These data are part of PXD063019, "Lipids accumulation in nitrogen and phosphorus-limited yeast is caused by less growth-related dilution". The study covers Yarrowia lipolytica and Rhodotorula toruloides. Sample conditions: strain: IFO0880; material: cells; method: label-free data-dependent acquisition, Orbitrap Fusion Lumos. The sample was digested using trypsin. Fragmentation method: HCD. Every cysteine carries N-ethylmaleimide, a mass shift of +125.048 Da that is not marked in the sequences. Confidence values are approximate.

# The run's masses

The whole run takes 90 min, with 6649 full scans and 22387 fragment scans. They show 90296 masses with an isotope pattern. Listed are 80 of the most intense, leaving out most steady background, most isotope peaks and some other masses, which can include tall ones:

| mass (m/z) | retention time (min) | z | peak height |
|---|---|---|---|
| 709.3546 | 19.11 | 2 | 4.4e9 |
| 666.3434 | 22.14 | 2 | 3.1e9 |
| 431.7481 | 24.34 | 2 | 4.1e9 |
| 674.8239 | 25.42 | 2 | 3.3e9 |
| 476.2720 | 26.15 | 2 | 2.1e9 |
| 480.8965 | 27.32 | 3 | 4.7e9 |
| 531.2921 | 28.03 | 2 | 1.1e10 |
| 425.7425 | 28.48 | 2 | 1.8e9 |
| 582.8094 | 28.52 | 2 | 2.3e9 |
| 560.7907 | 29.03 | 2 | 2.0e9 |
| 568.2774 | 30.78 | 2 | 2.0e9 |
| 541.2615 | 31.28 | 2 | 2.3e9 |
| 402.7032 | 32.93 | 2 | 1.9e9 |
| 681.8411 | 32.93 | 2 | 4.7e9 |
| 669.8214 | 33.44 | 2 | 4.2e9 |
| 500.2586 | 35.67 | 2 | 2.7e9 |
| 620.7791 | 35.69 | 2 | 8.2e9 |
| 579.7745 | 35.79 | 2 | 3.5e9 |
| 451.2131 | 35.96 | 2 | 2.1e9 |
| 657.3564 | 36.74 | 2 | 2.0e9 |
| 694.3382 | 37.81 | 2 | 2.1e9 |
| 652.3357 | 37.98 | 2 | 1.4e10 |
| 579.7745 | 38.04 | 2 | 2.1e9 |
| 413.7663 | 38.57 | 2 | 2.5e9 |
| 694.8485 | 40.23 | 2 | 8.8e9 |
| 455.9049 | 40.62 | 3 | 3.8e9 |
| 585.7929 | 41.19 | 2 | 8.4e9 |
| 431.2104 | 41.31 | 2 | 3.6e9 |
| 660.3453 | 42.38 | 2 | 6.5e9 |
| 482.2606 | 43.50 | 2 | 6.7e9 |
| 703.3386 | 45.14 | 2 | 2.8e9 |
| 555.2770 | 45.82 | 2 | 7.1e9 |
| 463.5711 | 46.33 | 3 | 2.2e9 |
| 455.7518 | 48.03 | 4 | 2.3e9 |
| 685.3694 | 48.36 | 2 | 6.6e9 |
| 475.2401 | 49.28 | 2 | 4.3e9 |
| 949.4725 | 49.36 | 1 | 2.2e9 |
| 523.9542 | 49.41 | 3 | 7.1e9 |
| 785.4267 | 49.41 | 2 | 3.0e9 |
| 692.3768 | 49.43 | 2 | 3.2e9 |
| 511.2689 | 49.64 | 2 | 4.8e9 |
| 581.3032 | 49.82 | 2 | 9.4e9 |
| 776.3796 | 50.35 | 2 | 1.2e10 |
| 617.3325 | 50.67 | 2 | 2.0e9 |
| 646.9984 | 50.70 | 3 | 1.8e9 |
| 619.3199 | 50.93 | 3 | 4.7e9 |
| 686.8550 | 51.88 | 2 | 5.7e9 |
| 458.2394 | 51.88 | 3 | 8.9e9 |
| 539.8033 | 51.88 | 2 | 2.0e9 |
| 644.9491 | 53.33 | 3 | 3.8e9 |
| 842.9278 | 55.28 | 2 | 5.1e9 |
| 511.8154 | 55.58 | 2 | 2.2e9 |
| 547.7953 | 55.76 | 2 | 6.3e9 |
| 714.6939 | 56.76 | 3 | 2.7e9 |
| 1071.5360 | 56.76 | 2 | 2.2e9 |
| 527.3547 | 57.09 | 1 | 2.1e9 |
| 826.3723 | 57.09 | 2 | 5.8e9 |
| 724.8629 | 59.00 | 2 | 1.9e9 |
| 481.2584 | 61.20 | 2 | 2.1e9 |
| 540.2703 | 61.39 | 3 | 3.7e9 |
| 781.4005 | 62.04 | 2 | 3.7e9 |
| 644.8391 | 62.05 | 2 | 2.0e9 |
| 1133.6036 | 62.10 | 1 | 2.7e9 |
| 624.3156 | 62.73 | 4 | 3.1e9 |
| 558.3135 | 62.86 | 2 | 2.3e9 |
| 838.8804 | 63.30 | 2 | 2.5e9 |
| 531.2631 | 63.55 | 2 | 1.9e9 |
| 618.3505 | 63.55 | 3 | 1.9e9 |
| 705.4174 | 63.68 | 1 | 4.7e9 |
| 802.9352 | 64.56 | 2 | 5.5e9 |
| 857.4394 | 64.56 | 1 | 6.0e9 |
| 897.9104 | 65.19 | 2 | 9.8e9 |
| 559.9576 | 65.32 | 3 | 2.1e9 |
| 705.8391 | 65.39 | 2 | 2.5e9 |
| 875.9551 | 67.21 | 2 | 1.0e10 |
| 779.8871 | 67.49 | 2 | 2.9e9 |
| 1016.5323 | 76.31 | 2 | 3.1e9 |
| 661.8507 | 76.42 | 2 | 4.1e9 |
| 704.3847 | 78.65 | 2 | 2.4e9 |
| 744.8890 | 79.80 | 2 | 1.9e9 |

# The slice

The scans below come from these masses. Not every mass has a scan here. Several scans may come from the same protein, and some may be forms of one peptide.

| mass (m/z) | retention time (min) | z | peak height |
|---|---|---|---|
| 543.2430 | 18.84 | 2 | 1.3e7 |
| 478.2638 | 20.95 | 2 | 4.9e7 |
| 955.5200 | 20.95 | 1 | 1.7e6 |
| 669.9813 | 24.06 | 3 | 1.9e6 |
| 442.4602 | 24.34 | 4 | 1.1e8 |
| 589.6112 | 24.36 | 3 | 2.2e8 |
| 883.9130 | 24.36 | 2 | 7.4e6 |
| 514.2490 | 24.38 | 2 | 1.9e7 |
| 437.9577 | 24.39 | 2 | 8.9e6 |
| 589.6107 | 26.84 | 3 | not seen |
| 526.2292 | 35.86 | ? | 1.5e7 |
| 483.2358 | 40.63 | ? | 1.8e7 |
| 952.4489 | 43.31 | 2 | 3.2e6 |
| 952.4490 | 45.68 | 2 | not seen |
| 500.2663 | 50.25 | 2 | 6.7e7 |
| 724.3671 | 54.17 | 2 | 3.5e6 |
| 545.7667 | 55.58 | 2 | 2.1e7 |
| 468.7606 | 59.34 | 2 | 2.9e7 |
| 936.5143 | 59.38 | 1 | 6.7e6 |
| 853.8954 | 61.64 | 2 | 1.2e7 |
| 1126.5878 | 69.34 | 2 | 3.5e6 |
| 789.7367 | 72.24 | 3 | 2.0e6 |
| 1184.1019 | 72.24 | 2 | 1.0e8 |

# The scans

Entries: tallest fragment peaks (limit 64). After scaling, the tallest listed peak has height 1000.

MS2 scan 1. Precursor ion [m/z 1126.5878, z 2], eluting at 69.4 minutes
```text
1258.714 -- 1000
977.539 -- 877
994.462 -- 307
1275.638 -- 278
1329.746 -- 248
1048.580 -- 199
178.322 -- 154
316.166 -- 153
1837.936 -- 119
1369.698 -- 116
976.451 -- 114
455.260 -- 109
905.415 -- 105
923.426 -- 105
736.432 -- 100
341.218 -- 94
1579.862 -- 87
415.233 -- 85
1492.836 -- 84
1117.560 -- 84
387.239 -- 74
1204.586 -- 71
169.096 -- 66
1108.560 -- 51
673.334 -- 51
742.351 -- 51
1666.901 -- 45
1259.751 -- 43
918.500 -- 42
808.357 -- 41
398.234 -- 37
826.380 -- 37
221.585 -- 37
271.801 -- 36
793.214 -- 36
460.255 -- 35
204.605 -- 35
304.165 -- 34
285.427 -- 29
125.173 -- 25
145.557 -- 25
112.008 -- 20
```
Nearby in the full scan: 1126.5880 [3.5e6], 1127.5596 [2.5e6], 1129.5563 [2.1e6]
Match: PAFVGGGSSYAPLAPGSPALGGPPK, 0.99
Matched peaks: 169.096 (b2) | 304.165 (FVG internal) | 316.166 (b3) | 341.218 (y3) | 387.239 (a4) | 398.234 (y4) | 415.233 (b4) | 455.260 (y5) | 673.334 (b8) | 736.432 (y8) | 742.351 (b9-H2O) | 905.415 (b10-H2O) | 923.426 (b10) | 976.451 (b11-H2O) | 977.539 (y11) | 994.462 (b11) | 1048.580 (y12) | 1204.586 (b13) | 1258.714 (y14) | 1275.638 (b14) | 1329.746 (y15) | 1492.836 (y16) | 1579.862 (y17) | 1666.901 (y18) | 1837.936 (y21)

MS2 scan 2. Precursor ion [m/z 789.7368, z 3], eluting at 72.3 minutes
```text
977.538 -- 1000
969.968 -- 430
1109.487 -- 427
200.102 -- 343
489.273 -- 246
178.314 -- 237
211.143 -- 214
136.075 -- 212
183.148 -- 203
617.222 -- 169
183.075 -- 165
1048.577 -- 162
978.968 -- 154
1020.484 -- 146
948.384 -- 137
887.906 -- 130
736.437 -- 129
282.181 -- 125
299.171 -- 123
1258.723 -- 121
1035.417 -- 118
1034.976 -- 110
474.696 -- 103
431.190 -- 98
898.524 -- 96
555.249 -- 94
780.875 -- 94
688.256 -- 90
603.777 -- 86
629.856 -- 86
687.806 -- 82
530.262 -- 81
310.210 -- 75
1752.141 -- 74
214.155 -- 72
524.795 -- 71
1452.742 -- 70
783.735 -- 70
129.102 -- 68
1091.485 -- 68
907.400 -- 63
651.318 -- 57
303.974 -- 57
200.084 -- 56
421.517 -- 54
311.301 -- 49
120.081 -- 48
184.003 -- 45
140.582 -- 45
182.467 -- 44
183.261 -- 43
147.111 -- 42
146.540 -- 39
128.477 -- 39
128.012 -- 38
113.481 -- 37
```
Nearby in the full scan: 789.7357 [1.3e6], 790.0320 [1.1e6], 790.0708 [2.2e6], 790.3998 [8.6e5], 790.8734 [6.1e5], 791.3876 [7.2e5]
Relative to scan 1, this peptide measures about 115.03 Da heavier. The peaks in common include scan 1's y8, y11, y12 and y14. Moved by the same mass: scan 1's b3 to 431.190 (b4 here), b4 to 530.262 (b5 here), b11 to 1109.487 (b12 here).
Match: DPAFVGGGSSYAPLAPGSPALGGPPK, 0.90
Matched peaks: 120.081 (immonium F) | 129.102 (y1-H2O) | 136.075 (immonium Y) | 147.111 (y1) | 282.181 (APL internal) | 299.171 (ALGG internal) | 431.190 (b4) | 489.273 (y11++) | 524.795 (y12++) | 530.262 (b5) | 629.856 (y14++) | 736.437 (y8) | 783.735 (precursor-H2O+++) | 977.538 (y11) | 1048.577 (y12) | 1091.485 (b12-H2O) | 1109.487 (b12) | 1258.723 (y14)

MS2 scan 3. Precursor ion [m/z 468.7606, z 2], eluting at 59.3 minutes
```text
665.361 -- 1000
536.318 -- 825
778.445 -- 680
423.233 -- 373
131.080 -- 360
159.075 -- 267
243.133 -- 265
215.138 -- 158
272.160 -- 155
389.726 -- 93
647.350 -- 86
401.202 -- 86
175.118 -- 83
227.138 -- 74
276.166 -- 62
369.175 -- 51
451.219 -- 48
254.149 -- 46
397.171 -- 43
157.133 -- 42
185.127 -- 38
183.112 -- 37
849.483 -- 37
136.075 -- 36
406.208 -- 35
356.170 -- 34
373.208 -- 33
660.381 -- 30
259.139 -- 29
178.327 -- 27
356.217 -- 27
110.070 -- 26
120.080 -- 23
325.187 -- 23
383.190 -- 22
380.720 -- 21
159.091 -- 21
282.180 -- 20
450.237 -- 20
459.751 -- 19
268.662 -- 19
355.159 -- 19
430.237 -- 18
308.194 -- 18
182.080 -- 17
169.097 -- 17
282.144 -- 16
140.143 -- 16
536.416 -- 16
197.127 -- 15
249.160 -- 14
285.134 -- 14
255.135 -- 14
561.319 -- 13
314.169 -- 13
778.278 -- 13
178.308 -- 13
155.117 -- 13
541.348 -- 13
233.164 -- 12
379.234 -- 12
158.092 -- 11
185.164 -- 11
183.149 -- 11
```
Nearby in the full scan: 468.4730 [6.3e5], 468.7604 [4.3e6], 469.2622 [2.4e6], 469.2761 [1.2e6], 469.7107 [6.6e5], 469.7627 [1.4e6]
Match: SALEIFTR, 0.99
Matched peaks: 120.080 (immonium F) | 131.080 (a2) | 157.133 (AL-CO internal) | 158.092 (y1-NH3) | 159.075 (b2) | 175.118 (y1) | 185.127 (AL internal) | 215.138 (LE-CO internal) | 243.133 (LE internal) | 254.149 (b3-H2O) | 259.139 (y2-NH3) | 268.662 (y4++) | 272.160 (b3) | 276.166 (y2) | 314.169 (ALE internal) | 356.217 (LEI internal) | 373.208 (a4) | 380.720 (y6-H2O++) | 383.190 (b4-H2O) | 389.726 (y6++) | 401.202 (b4) | 406.208 (y3-NH3) | 423.233 (y3) | 459.751 (precursor-H2O++) | 536.318 (y4) | 647.350 (y5-H2O) | 665.361 (y5) | 778.445 (y6) | 849.483 (y7)

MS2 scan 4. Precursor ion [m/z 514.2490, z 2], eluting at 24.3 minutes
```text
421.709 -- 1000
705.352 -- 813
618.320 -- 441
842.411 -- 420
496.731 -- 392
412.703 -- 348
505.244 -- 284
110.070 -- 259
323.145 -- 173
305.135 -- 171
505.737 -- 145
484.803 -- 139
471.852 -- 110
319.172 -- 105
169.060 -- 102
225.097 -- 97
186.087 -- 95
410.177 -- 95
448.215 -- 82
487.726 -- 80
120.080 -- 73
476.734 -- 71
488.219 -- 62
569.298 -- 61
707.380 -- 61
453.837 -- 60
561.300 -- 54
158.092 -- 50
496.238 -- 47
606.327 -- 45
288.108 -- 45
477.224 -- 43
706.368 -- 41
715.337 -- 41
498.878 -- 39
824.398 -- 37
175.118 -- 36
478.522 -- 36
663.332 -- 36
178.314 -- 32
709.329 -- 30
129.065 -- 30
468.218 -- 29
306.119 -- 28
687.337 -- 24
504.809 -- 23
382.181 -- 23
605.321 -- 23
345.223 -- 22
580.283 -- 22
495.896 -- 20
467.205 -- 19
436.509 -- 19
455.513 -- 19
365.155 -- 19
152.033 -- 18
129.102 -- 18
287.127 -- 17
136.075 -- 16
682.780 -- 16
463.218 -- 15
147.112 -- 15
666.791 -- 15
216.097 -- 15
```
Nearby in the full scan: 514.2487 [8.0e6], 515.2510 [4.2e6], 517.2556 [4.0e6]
Match: GQHSGLESGR, 0.99
Matched peaks: 110.070 (immonium H) | 158.092 (a2) | 169.060 (b2-NH3) | 175.118 (y1) | 186.087 (b2) | 225.097 (b5-H2O++) | 305.135 (b3-H2O) | 306.119 (b3-NH3) | 319.172 (y3) | 323.145 (b3) | 382.181 (a4) | 410.177 (b4) | 412.703 (y8-H2O++) | 421.709 (y8++) | 448.215 (y4) | 476.734 (y9-H2O++) | 477.224 (y9-NH3++) | 505.244 (precursor-H2O++) | 505.737 (precursor-NH3++) | 561.300 (y5) | 580.283 (b6) | 618.320 (y6) | 687.337 (y7-H2O) | 705.352 (y7) | 709.329 (b7) | 824.398 (y8-H2O) | 842.411 (y8)

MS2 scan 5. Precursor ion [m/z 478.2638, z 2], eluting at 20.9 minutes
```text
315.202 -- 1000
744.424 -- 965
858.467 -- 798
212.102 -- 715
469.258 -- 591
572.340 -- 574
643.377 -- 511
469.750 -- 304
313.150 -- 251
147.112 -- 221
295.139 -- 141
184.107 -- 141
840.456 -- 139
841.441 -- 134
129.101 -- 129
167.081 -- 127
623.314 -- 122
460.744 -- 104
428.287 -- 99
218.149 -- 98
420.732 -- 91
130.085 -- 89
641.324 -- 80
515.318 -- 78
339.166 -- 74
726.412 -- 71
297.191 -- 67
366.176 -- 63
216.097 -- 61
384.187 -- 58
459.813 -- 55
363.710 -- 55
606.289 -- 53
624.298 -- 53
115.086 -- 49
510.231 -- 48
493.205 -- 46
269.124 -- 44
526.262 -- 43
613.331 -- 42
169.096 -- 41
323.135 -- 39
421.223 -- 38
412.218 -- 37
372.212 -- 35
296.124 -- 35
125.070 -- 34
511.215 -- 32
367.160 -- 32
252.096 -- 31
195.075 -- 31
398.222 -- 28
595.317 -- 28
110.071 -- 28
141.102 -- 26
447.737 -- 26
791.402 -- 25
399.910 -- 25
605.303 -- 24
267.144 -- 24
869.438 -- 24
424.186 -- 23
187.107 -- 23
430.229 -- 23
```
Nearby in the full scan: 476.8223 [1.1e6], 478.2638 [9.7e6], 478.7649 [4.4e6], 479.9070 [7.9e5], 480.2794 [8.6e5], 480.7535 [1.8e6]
Match: PNTAGSLPAK, 0.99
Matched peaks: 129.101 (y1-H2O) | 130.085 (y1-NH3) | 141.102 (PA-CO internal) | 147.112 (y1) | 169.096 (PA internal) | 184.107 (a2) | 195.075 (b2-NH3) | 212.102 (b2) | 216.097 (NT internal) | 218.149 (y2) | 295.139 (b3-H2O) | 296.124 (b3-NH3) | 297.191 (y3-H2O) | 313.150 (b3) | 315.202 (y3) | 363.710 (y8-H2O++) | 366.176 (b4-H2O) | 367.160 (b4-NH3) | 384.187 (b4) | 420.732 (y9-H2O++) | 421.223 (y9-NH3++) | 424.186 (b5-NH3) | 428.287 (y4) | 469.258 (precursor-H2O++) | 469.750 (precursor-NH3++) | 510.231 (b6-H2O) | 511.215 (b6-NH3) | 515.318 (y5) | 572.340 (y6) | 613.331 (a7) | 623.314 (b7-H2O) | 624.298 (b7-NH3) | 641.324 (b7) | 643.377 (y7) | 726.412 (y8-H2O) | 744.424 (y8) | 791.402 (b9-H2O) | 840.456 (y9-H2O) | 841.441 (y9-NH3) | 858.467 (y9)

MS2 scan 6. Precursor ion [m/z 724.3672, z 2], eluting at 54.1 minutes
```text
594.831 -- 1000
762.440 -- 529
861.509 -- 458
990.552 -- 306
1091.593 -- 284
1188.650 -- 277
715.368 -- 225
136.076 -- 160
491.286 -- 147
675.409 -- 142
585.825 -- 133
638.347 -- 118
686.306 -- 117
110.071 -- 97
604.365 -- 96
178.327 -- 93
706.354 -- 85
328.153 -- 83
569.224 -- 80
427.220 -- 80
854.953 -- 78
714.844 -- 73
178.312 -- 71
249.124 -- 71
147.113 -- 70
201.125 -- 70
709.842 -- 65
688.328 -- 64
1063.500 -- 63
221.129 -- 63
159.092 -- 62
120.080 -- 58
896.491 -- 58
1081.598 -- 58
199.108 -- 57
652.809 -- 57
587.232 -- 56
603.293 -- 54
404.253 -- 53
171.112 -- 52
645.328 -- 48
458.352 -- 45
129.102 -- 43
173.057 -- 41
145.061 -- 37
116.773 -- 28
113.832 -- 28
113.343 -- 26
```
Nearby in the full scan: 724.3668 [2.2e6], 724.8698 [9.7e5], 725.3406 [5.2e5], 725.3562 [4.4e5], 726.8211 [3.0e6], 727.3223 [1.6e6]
Match: DGSPTEVSAISSAVK, 0.99
Matched peaks: 129.102 (y1-H2O) | 145.061 (a2) | 147.113 (y1) | 171.112 (AV internal) | 173.057 (b2) | 199.108 (PT internal) | 201.125 (IS internal) | 328.153 (PTE internal) | 404.253 (y4) | 427.220 (PTEV internal) | 491.286 (y5) | 569.224 (b6-H2O) | 585.825 (y12-H2O++) | 587.232 (b6) | 594.831 (y12++) | 604.365 (y6) | 638.347 (y13++) | 675.409 (y7) | 686.306 (b7) | 715.368 (precursor-H2O++) | 762.440 (y8) | 861.509 (y9) | 990.552 (y10) | 1091.593 (y11) | 1188.650 (y12)

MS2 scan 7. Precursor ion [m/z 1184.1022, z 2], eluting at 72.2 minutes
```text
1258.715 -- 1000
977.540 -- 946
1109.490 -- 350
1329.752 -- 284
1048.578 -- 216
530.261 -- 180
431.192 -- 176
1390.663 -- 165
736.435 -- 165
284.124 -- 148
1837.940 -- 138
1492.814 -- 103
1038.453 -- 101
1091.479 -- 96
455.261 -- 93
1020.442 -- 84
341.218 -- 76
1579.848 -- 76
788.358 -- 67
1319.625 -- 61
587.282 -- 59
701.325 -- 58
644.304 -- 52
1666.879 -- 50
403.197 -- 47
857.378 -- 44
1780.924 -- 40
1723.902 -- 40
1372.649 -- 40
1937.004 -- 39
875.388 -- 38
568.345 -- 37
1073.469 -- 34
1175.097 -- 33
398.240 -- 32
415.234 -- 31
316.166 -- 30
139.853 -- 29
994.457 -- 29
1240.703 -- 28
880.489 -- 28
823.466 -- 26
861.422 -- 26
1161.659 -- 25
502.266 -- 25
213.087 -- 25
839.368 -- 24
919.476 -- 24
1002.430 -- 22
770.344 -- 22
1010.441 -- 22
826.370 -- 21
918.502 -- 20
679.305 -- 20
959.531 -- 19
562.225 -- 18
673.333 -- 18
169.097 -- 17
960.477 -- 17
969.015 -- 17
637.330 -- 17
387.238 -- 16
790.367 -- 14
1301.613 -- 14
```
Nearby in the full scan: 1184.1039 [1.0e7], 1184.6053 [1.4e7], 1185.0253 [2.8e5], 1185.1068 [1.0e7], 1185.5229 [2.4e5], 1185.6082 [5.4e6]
Same neutral mass as scan 2, in a different charge state and at about the same time. The peaks in common include that scan's b4, b5, b12, y8, y11, y12 and y14.
Match: DPAFVGGGSSYAPLAPGSPALGGPPK, 0.98
Matched peaks: 169.097 (PA internal) | 213.087 (b2) | 284.124 (b3) | 316.166 (PAF internal) | 341.218 (y3) | 398.240 (y4) | 403.197 (a4) | 415.234 (PAFV internal) | 431.192 (b4) | 455.261 (y5) | 502.266 (a5) | 530.261 (b5) | 568.345 (y6) | 587.282 (b6) | 644.304 (b7) | 673.333 (a8) | 701.325 (b8) | 736.435 (y8) | 770.344 (b9-H2O) | 788.358 (b9) | 823.466 (y9) | 857.378 (b10-H2O) | 875.388 (b10) | 880.489 (y10) | 919.476 (y21++) | 959.531 (y11-H2O) | 969.015 (y22++) | 977.540 (y11) | 1020.442 (b11-H2O) | 1038.453 (b11) | 1048.578 (y12) | 1091.479 (b12-H2O) | 1109.490 (b12) | 1161.659 (y13) | 1175.097 (precursor-H2O++) | 1240.703 (y14-H2O) | 1258.715 (y14) | 1301.613 (b14-H2O) | 1319.625 (b14) | 1329.752 (y15) | 1372.649 (b15-H2O) | 1390.663 (b15) | 1492.814 (y16) | 1579.848 (y17) | 1666.879 (y18) | 1723.902 (y19) | 1780.924 (y20) | 1837.940 (y21) | 1937.004 (y22)

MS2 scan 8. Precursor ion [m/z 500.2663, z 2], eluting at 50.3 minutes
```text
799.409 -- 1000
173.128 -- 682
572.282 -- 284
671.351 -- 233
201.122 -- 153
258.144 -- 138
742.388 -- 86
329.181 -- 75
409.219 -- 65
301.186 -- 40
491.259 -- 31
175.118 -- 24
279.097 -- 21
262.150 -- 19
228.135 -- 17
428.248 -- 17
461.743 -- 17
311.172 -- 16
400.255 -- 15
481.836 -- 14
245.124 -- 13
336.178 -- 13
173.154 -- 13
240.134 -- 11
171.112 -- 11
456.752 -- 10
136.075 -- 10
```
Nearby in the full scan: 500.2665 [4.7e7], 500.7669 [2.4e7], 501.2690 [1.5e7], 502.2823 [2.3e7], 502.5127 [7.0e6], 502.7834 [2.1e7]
Match: SLGAVYFSR, 0.99
Matched peaks: 136.075 (immonium Y) | 171.112 (LG internal) | 173.128 (a2) | 175.118 (y1) | 201.122 (b2) | 228.135 (GAV internal) | 240.134 (b3-H2O) | 245.124 (y2-NH3) | 258.144 (b3) | 262.150 (y2) | 301.186 (a4) | 311.172 (b4-H2O) | 329.181 (b4) | 336.178 (y5++) | 400.255 (a5) | 409.219 (y3) | 428.248 (b5) | 456.752 (y8++) | 491.259 (precursor-H2O++) | 572.282 (y4) | 671.351 (y5) | 742.388 (y6) | 799.409 (y7)

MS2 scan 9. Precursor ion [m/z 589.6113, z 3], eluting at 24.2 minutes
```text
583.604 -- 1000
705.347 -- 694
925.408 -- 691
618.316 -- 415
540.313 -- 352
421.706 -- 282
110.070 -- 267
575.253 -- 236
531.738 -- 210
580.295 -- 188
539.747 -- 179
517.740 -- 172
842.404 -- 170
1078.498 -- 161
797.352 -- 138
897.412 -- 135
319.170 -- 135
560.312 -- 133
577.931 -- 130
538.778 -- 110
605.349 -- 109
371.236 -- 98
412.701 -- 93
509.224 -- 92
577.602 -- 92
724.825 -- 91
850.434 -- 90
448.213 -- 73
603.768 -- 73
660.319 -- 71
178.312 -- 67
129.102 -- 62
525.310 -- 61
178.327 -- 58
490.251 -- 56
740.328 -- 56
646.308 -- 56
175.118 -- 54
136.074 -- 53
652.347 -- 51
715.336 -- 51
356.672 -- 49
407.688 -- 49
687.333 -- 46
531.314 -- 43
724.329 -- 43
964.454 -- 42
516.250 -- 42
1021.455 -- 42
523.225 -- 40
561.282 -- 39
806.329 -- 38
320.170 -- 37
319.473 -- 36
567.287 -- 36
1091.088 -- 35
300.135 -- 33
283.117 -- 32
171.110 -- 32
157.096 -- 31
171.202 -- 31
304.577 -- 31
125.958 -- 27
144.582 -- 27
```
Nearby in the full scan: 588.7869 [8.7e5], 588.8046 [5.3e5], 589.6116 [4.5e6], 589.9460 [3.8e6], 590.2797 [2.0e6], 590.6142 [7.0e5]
Relative to scan 4, the neutral mass is about 739.33 Da heavier. The two peak together, so the shorter may have broken off the longer in the ion source. Shared peaks include that scan's y1, y3, y4, y6, y7, y8 and y8++. Moved by the same mass: that scan's b2 to 925.408 (b8 here).
Match: YREGSFGQHSGLESGR, 0.99
Matched peaks: 110.070 (immonium H) | 136.074 (immonium Y) | 171.110 (GL internal) | 175.118 (y1) | 319.170 (y3) | 320.170 (b2) | 412.701 (y8-H2O++) | 421.706 (y8++) | 448.213 (y4) | 523.225 (b9-NH3++) | 531.738 (b9++) | 575.253 (b10++) | 583.604 (precursor-H2O+++) | 603.768 (b11++) | 618.316 (y6) | 687.333 (y7-H2O) | 705.347 (y7) | 724.329 (y14++) | 724.825 (b13++) | 740.328 (b6) | 797.352 (b7) | 842.404 (y8) | 897.412 (a8) | 925.408 (b8)

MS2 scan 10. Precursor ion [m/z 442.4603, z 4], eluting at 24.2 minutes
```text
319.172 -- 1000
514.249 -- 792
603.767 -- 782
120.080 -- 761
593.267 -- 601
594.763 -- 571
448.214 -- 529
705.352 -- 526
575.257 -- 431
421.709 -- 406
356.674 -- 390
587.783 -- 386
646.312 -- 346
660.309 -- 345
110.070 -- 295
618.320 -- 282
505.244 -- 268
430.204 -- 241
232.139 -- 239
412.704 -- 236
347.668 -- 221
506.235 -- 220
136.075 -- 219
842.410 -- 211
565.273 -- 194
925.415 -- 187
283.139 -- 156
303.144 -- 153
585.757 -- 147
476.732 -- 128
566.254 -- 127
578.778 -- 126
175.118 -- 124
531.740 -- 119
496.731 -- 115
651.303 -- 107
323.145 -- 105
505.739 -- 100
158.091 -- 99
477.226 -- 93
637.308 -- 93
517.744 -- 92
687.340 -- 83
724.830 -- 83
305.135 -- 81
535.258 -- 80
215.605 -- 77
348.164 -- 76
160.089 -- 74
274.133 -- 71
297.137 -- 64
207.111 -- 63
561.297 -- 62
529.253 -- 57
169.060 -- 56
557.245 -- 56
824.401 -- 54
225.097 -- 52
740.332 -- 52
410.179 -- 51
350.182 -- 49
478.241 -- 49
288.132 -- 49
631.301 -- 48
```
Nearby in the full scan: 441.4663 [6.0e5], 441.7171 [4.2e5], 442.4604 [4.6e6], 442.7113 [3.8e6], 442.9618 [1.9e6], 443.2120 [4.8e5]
Same neutral mass as scan 9, at another charge and at about the same time. Shared peaks include that scan's b13++, y1, y3, y4, y6, y7, y8 and y8++.
Match: YREGSFGQHSGLESGR, 0.99
Matched peaks: 110.070 (immonium H) | 120.080 (immonium F) | 136.075 (immonium Y) | 158.091 (y1-NH3) | 160.089 (y3++) | 175.118 (y1) | 215.605 (y4-H2O++) | 225.097 (HS internal) | 232.139 (y2) | 288.132 (b5-H2O++) | 297.137 (b5++) | 303.144 (b2-NH3) | 319.172 (y3) | 323.145 (GQH internal) | 410.179 (GQHS internal) | 412.704 (y8-H2O++) | 421.709 (y8++) | 430.204 (y4-H2O) | 448.214 (y4) | 476.732 (y9-H2O++) | 477.226 (y9-NH3++) | 478.241 (a4) | 505.244 (y10-H2O++) | 505.739 (y10-NH3++) | 506.235 (b4) | 514.249 (y10++) | 531.740 (b9++) | 535.258 (y15+++) | 561.297 (y5) | 565.273 (a5) | 566.254 (b10-H2O++) | 575.257 (b10++) | 578.778 (y11-H2O++) | 587.783 (y11++) | 593.267 (b5) | 594.763 (b11-H2O++) | 603.767 (b11++) | 618.320 (y6) | 631.301 (y12++) | 651.303 (b12-H2O++) | 660.309 (b12++) | 687.340 (y7-H2O) | 705.352 (y7) | 724.830 (b13++) | 740.332 (b6) | 824.401 (y8-H2O) | 842.410 (y8) | 925.415 (b8)

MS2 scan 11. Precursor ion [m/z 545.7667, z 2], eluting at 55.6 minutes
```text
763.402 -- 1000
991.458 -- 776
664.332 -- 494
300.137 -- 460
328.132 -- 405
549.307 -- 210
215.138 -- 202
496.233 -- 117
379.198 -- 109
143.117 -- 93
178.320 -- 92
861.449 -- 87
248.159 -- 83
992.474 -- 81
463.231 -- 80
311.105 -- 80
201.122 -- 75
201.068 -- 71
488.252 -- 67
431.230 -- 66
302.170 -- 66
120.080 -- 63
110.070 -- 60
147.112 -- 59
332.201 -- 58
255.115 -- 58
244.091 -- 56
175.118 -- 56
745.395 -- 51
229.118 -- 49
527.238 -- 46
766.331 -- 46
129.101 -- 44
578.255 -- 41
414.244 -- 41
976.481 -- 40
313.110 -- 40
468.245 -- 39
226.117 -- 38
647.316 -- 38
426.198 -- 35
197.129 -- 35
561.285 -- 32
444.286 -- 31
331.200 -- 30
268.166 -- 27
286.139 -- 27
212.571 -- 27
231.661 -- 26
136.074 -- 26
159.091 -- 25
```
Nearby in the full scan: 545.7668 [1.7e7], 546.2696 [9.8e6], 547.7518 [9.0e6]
Match: VCVDGLMTK, 0.99
Matched peaks: 129.101 (y1-H2O) | 147.112 (y1) | 248.159 (y2) | 286.139 (DGL internal) | 300.137 (a2) | 328.132 (b2) | 379.198 (y3) | 496.233 (y8++) | 549.307 (y5) | 664.332 (y6) | 745.395 (y7-H2O) | 763.402 (y7) | 991.458 (y8)

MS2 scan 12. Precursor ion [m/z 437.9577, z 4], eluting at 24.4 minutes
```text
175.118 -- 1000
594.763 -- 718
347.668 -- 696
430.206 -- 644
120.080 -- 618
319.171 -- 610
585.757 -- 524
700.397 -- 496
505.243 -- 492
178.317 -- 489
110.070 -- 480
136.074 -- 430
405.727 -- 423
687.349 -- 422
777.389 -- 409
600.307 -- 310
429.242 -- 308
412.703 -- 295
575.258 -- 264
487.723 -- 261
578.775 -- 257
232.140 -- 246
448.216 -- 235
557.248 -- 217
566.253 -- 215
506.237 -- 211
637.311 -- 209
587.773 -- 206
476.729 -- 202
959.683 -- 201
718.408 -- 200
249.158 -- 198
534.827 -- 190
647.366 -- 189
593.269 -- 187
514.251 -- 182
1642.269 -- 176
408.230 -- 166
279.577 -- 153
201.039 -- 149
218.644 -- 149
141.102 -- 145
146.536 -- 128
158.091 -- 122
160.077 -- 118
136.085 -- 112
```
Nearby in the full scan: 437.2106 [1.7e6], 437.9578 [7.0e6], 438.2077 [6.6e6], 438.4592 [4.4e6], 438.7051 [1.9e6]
Match: not identified

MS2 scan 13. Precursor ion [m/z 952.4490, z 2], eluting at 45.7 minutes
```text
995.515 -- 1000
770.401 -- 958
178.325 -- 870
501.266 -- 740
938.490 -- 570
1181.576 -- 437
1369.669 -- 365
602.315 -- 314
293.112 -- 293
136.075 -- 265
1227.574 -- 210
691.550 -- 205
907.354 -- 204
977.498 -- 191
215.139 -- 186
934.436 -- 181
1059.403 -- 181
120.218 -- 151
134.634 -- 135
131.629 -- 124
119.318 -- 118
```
Match: ELYESTGEGPAPATPAADK, 0.90
Matched peaks: 136.075 (immonium Y) | 215.139 (a2) | 293.112 (YE internal) | 501.266 (y5) | 602.315 (y6) | 770.401 (y8) | 938.490 (y10) | 977.498 (y11-H2O) | 995.515 (y11) | 1181.576 (y13) | 1369.669 (y15)

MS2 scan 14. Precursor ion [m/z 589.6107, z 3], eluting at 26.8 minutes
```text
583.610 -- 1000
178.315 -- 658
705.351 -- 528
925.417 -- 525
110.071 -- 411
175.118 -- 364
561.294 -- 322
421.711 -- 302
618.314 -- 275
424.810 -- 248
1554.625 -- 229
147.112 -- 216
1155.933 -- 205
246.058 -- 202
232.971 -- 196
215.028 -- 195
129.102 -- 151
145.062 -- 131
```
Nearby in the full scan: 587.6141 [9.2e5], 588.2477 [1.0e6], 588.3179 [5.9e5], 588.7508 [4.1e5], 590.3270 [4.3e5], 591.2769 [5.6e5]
Same precursor as scan 9, but 3 min later. Shared peaks include that scan's b8, y1, y6, y7 and y8++.
Match: YREGSFGQHSGLESGR, 0.90
Matched peaks: 110.071 (immonium H) | 145.062 (GS internal) | 175.118 (y1) | 421.711 (y8++) | 561.294 (y5) | 583.610 (precursor-H2O+++) | 618.314 (y6) | 705.351 (y7) | 925.417 (b8)

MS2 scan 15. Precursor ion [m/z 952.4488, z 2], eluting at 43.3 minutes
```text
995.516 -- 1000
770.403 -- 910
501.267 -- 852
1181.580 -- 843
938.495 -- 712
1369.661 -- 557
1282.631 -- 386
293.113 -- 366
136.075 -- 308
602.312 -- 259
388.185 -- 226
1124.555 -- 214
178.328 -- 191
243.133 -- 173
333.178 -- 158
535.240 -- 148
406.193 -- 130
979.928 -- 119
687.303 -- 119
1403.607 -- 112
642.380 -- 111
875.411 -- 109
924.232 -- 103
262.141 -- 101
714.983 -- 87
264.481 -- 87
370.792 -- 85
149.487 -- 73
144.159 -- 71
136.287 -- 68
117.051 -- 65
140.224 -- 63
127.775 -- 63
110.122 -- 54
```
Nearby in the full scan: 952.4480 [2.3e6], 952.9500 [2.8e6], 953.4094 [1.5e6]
Same precursor as scan 13, but 2 min earlier. The peaks in common include that scan's y5, y6, y8, y10, y11, y13 and y15.
Match: ELYESTGEGPAPATPAADK, 0.99
Matched peaks: 136.075 (immonium Y) | 243.133 (b2) | 262.141 (y2) | 293.113 (YE internal) | 333.178 (y3) | 388.185 (b3-H2O) | 406.193 (b3) | 501.267 (y5) | 535.240 (b4) | 602.312 (y6) | 770.403 (y8) | 938.495 (y10) | 995.516 (y11) | 1124.555 (y12) | 1181.580 (y13) | 1282.631 (y14) | 1369.661 (y15)

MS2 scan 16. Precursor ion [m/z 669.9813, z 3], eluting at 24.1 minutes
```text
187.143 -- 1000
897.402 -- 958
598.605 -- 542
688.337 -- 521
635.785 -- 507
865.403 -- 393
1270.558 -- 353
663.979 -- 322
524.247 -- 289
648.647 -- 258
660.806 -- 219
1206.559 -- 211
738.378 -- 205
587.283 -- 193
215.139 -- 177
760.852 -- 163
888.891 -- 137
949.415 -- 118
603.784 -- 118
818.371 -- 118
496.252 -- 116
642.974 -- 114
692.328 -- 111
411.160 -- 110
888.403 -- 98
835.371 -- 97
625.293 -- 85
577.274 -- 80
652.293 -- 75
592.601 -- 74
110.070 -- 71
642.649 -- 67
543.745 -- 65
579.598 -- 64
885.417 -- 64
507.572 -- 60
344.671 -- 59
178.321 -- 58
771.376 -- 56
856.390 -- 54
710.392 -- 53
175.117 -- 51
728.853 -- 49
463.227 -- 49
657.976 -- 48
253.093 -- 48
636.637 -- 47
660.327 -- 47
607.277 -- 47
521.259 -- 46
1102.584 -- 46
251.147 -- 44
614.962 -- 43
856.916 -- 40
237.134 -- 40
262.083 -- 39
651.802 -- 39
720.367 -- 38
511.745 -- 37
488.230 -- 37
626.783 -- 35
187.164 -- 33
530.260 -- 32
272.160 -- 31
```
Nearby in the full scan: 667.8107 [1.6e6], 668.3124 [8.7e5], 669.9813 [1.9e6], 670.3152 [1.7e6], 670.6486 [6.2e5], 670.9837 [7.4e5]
Match: TIGTDHIPSHNM(ox)PQNSSR, 0.99
Matched peaks: 110.070 (immonium H) | 175.117 (y1) | 187.143 (a2) | 215.139 (b2) | 253.093 (DH internal) | 262.083 (NM(ox) internal) | 272.160 (b3) | 344.671 (y6++) | 411.160 (GTDH internal) | 463.227 (y4) | 488.230 (b5) | 511.745 (y9-CH4SO++) | 521.259 (b10-H2O++) | 530.260 (b10++) | 543.745 (y9++) | 579.598 (y15+++) | 587.283 (b11++) | 598.605 (y16+++) | 603.784 (y11-CH4SO++) | 607.277 (b6-H2O) | 625.293 (b6) | 626.783 (y11-H2O++) | 635.785 (y11++) | 648.647 (precursor-CH4SO+++) | 651.802 (b12-H2O++) | 652.293 (b12-NH3++) | 660.327 (y12-CH4SO++) | 660.806 (b12++) | 663.979 (precursor-H2O+++) | 688.337 (y6) | 692.328 (y12++) | 720.367 (b7-H2O) | 728.853 (y13-CH4SO++) | 738.378 (b7) | 760.852 (y13++) | 771.376 (y7-CH4SO) | 818.371 (y14++) | 835.371 (y7) | 865.403 (y16-CH4SO++) | 885.417 (y8-CH4SO) | 888.403 (y16-H2O++) | 888.891 (y16-NH3++) | 897.402 (y16++) | 949.415 (y8) | 1206.559 (y11-CH4SO) | 1270.558 (y11)

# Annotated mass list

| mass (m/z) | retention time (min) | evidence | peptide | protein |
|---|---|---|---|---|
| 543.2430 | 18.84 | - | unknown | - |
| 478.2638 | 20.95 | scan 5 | PNTAGSLPAK | BY PROTMAP: gi|647396724|emb|CDR39189.1| RHTO0S04e02630g1_1 [Rhodosporidium toruloides] (A0A0K3CH50) |
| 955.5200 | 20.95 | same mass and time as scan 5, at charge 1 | PNTAGSLPAK | BY PROTMAP: gi|647396724|emb|CDR39189.1| RHTO0S04e02630g1_1 [Rhodosporidium toruloides] (A0A0K3CH50) |
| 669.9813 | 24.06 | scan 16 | TIGTDHIPSHNM(ox)PQNSSR | BY PROTMAP: gi|647396724|emb|CDR39189.1| RHTO0S04e02630g1_1 [Rhodosporidium toruloides] (A0A0K3CH50) |
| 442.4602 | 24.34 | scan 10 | YREGSFGQHSGLESGR | BY PROTMAP: gi|647396724|emb|CDR39189.1| RHTO0S04e02630g1_1 [Rhodosporidium toruloides] (A0A0K3CH50) |
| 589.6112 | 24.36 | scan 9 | YREGSFGQHSGLESGR | BY PROTMAP: gi|647396724|emb|CDR39189.1| RHTO0S04e02630g1_1 [Rhodosporidium toruloides] (A0A0K3CH50) |
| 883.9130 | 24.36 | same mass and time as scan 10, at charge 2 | YREGSFGQHSGLESGR | BY PROTMAP: gi|647396724|emb|CDR39189.1| RHTO0S04e02630g1_1 [Rhodosporidium toruloides] (A0A0K3CH50) |
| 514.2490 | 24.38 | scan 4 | GQHSGLESGR | BY PROTMAP: gi|647396724|emb|CDR39189.1| RHTO0S04e02630g1_1 [Rhodosporidium toruloides] (A0A0K3CH50) |
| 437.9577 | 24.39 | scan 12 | unknown | - |
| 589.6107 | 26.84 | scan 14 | YREGSFGQHSGLESGR | BY PROTMAP: gi|647396724|emb|CDR39189.1| RHTO0S04e02630g1_1 [Rhodosporidium toruloides] (A0A0K3CH50) |
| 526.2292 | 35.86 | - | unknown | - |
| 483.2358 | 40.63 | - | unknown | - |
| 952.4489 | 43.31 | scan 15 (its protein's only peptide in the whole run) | ELYESTGEGPAPATPAADK | a variant or close relative of Hmg20b-like protein (A0A511K7G7) (rests on one peptide) |
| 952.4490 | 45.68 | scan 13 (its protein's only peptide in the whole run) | ELYESTGEGPAPATPAADK | a variant or close relative of Hmg20b-like protein (A0A511K7G7) (rests on one peptide) |
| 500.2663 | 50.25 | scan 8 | SLGAVYFSR | Uncharacterized protein (A0A2T0A0L4) |
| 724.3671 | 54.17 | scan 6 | DGSPTEVSAISSAVK | Uncharacterized protein (A0A2T0A0L4) |
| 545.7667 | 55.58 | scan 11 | VCVDGLMTK | BY PROTMAP: gi|647396724|emb|CDR39189.1| RHTO0S04e02630g1_1 [Rhodosporidium toruloides] (A0A0K3CH50) |
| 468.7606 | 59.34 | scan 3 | SALEIFTR | Uncharacterized protein (A0A2T0A0L4) |
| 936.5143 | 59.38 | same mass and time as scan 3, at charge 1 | SALEIFTR | Uncharacterized protein (A0A2T0A0L4) |
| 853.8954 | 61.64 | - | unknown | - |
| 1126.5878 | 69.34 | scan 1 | PAFVGGGSSYAPLAPGSPALGGPPK | BY PROTMAP: gi|647396724|emb|CDR39189.1| RHTO0S04e02630g1_1 [Rhodosporidium toruloides] (A0A0K3CH50) |
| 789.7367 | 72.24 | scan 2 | DPAFVGGGSSYAPLAPGSPALGGPPK | BY PROTMAP: gi|647396724|emb|CDR39189.1| RHTO0S04e02630g1_1 [Rhodosporidium toruloides] (A0A0K3CH50) |
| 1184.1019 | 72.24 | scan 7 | DPAFVGGGSSYAPLAPGSPALGGPPK | BY PROTMAP: gi|647396724|emb|CDR39189.1| RHTO0S04e02630g1_1 [Rhodosporidium toruloides] (A0A0K3CH50) |

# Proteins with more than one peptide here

- Scans 1, 2, 4, 5, 7, 9, 10, 11, 14 and 16: 7 peptides of BY PROTMAP: gi|647396724|emb|CDR39189.1| RHTO0S04e02630g1_1 [Rhodosporidium toruloides] (FGENESH: predicted gene_9.251, A0A0K3CH50). These scans cover residues 163-178, 181-198, 244-269, 410-418 and 707-716 of its 1229 residues.
- Scans 3, 6 and 8: 3 peptides of Uncharacterized protein (AAT19DRAFT_10426, A0A2T0A0L4). These scans cover residues 452-466, 507-514 and 605-613 of its 950 residues.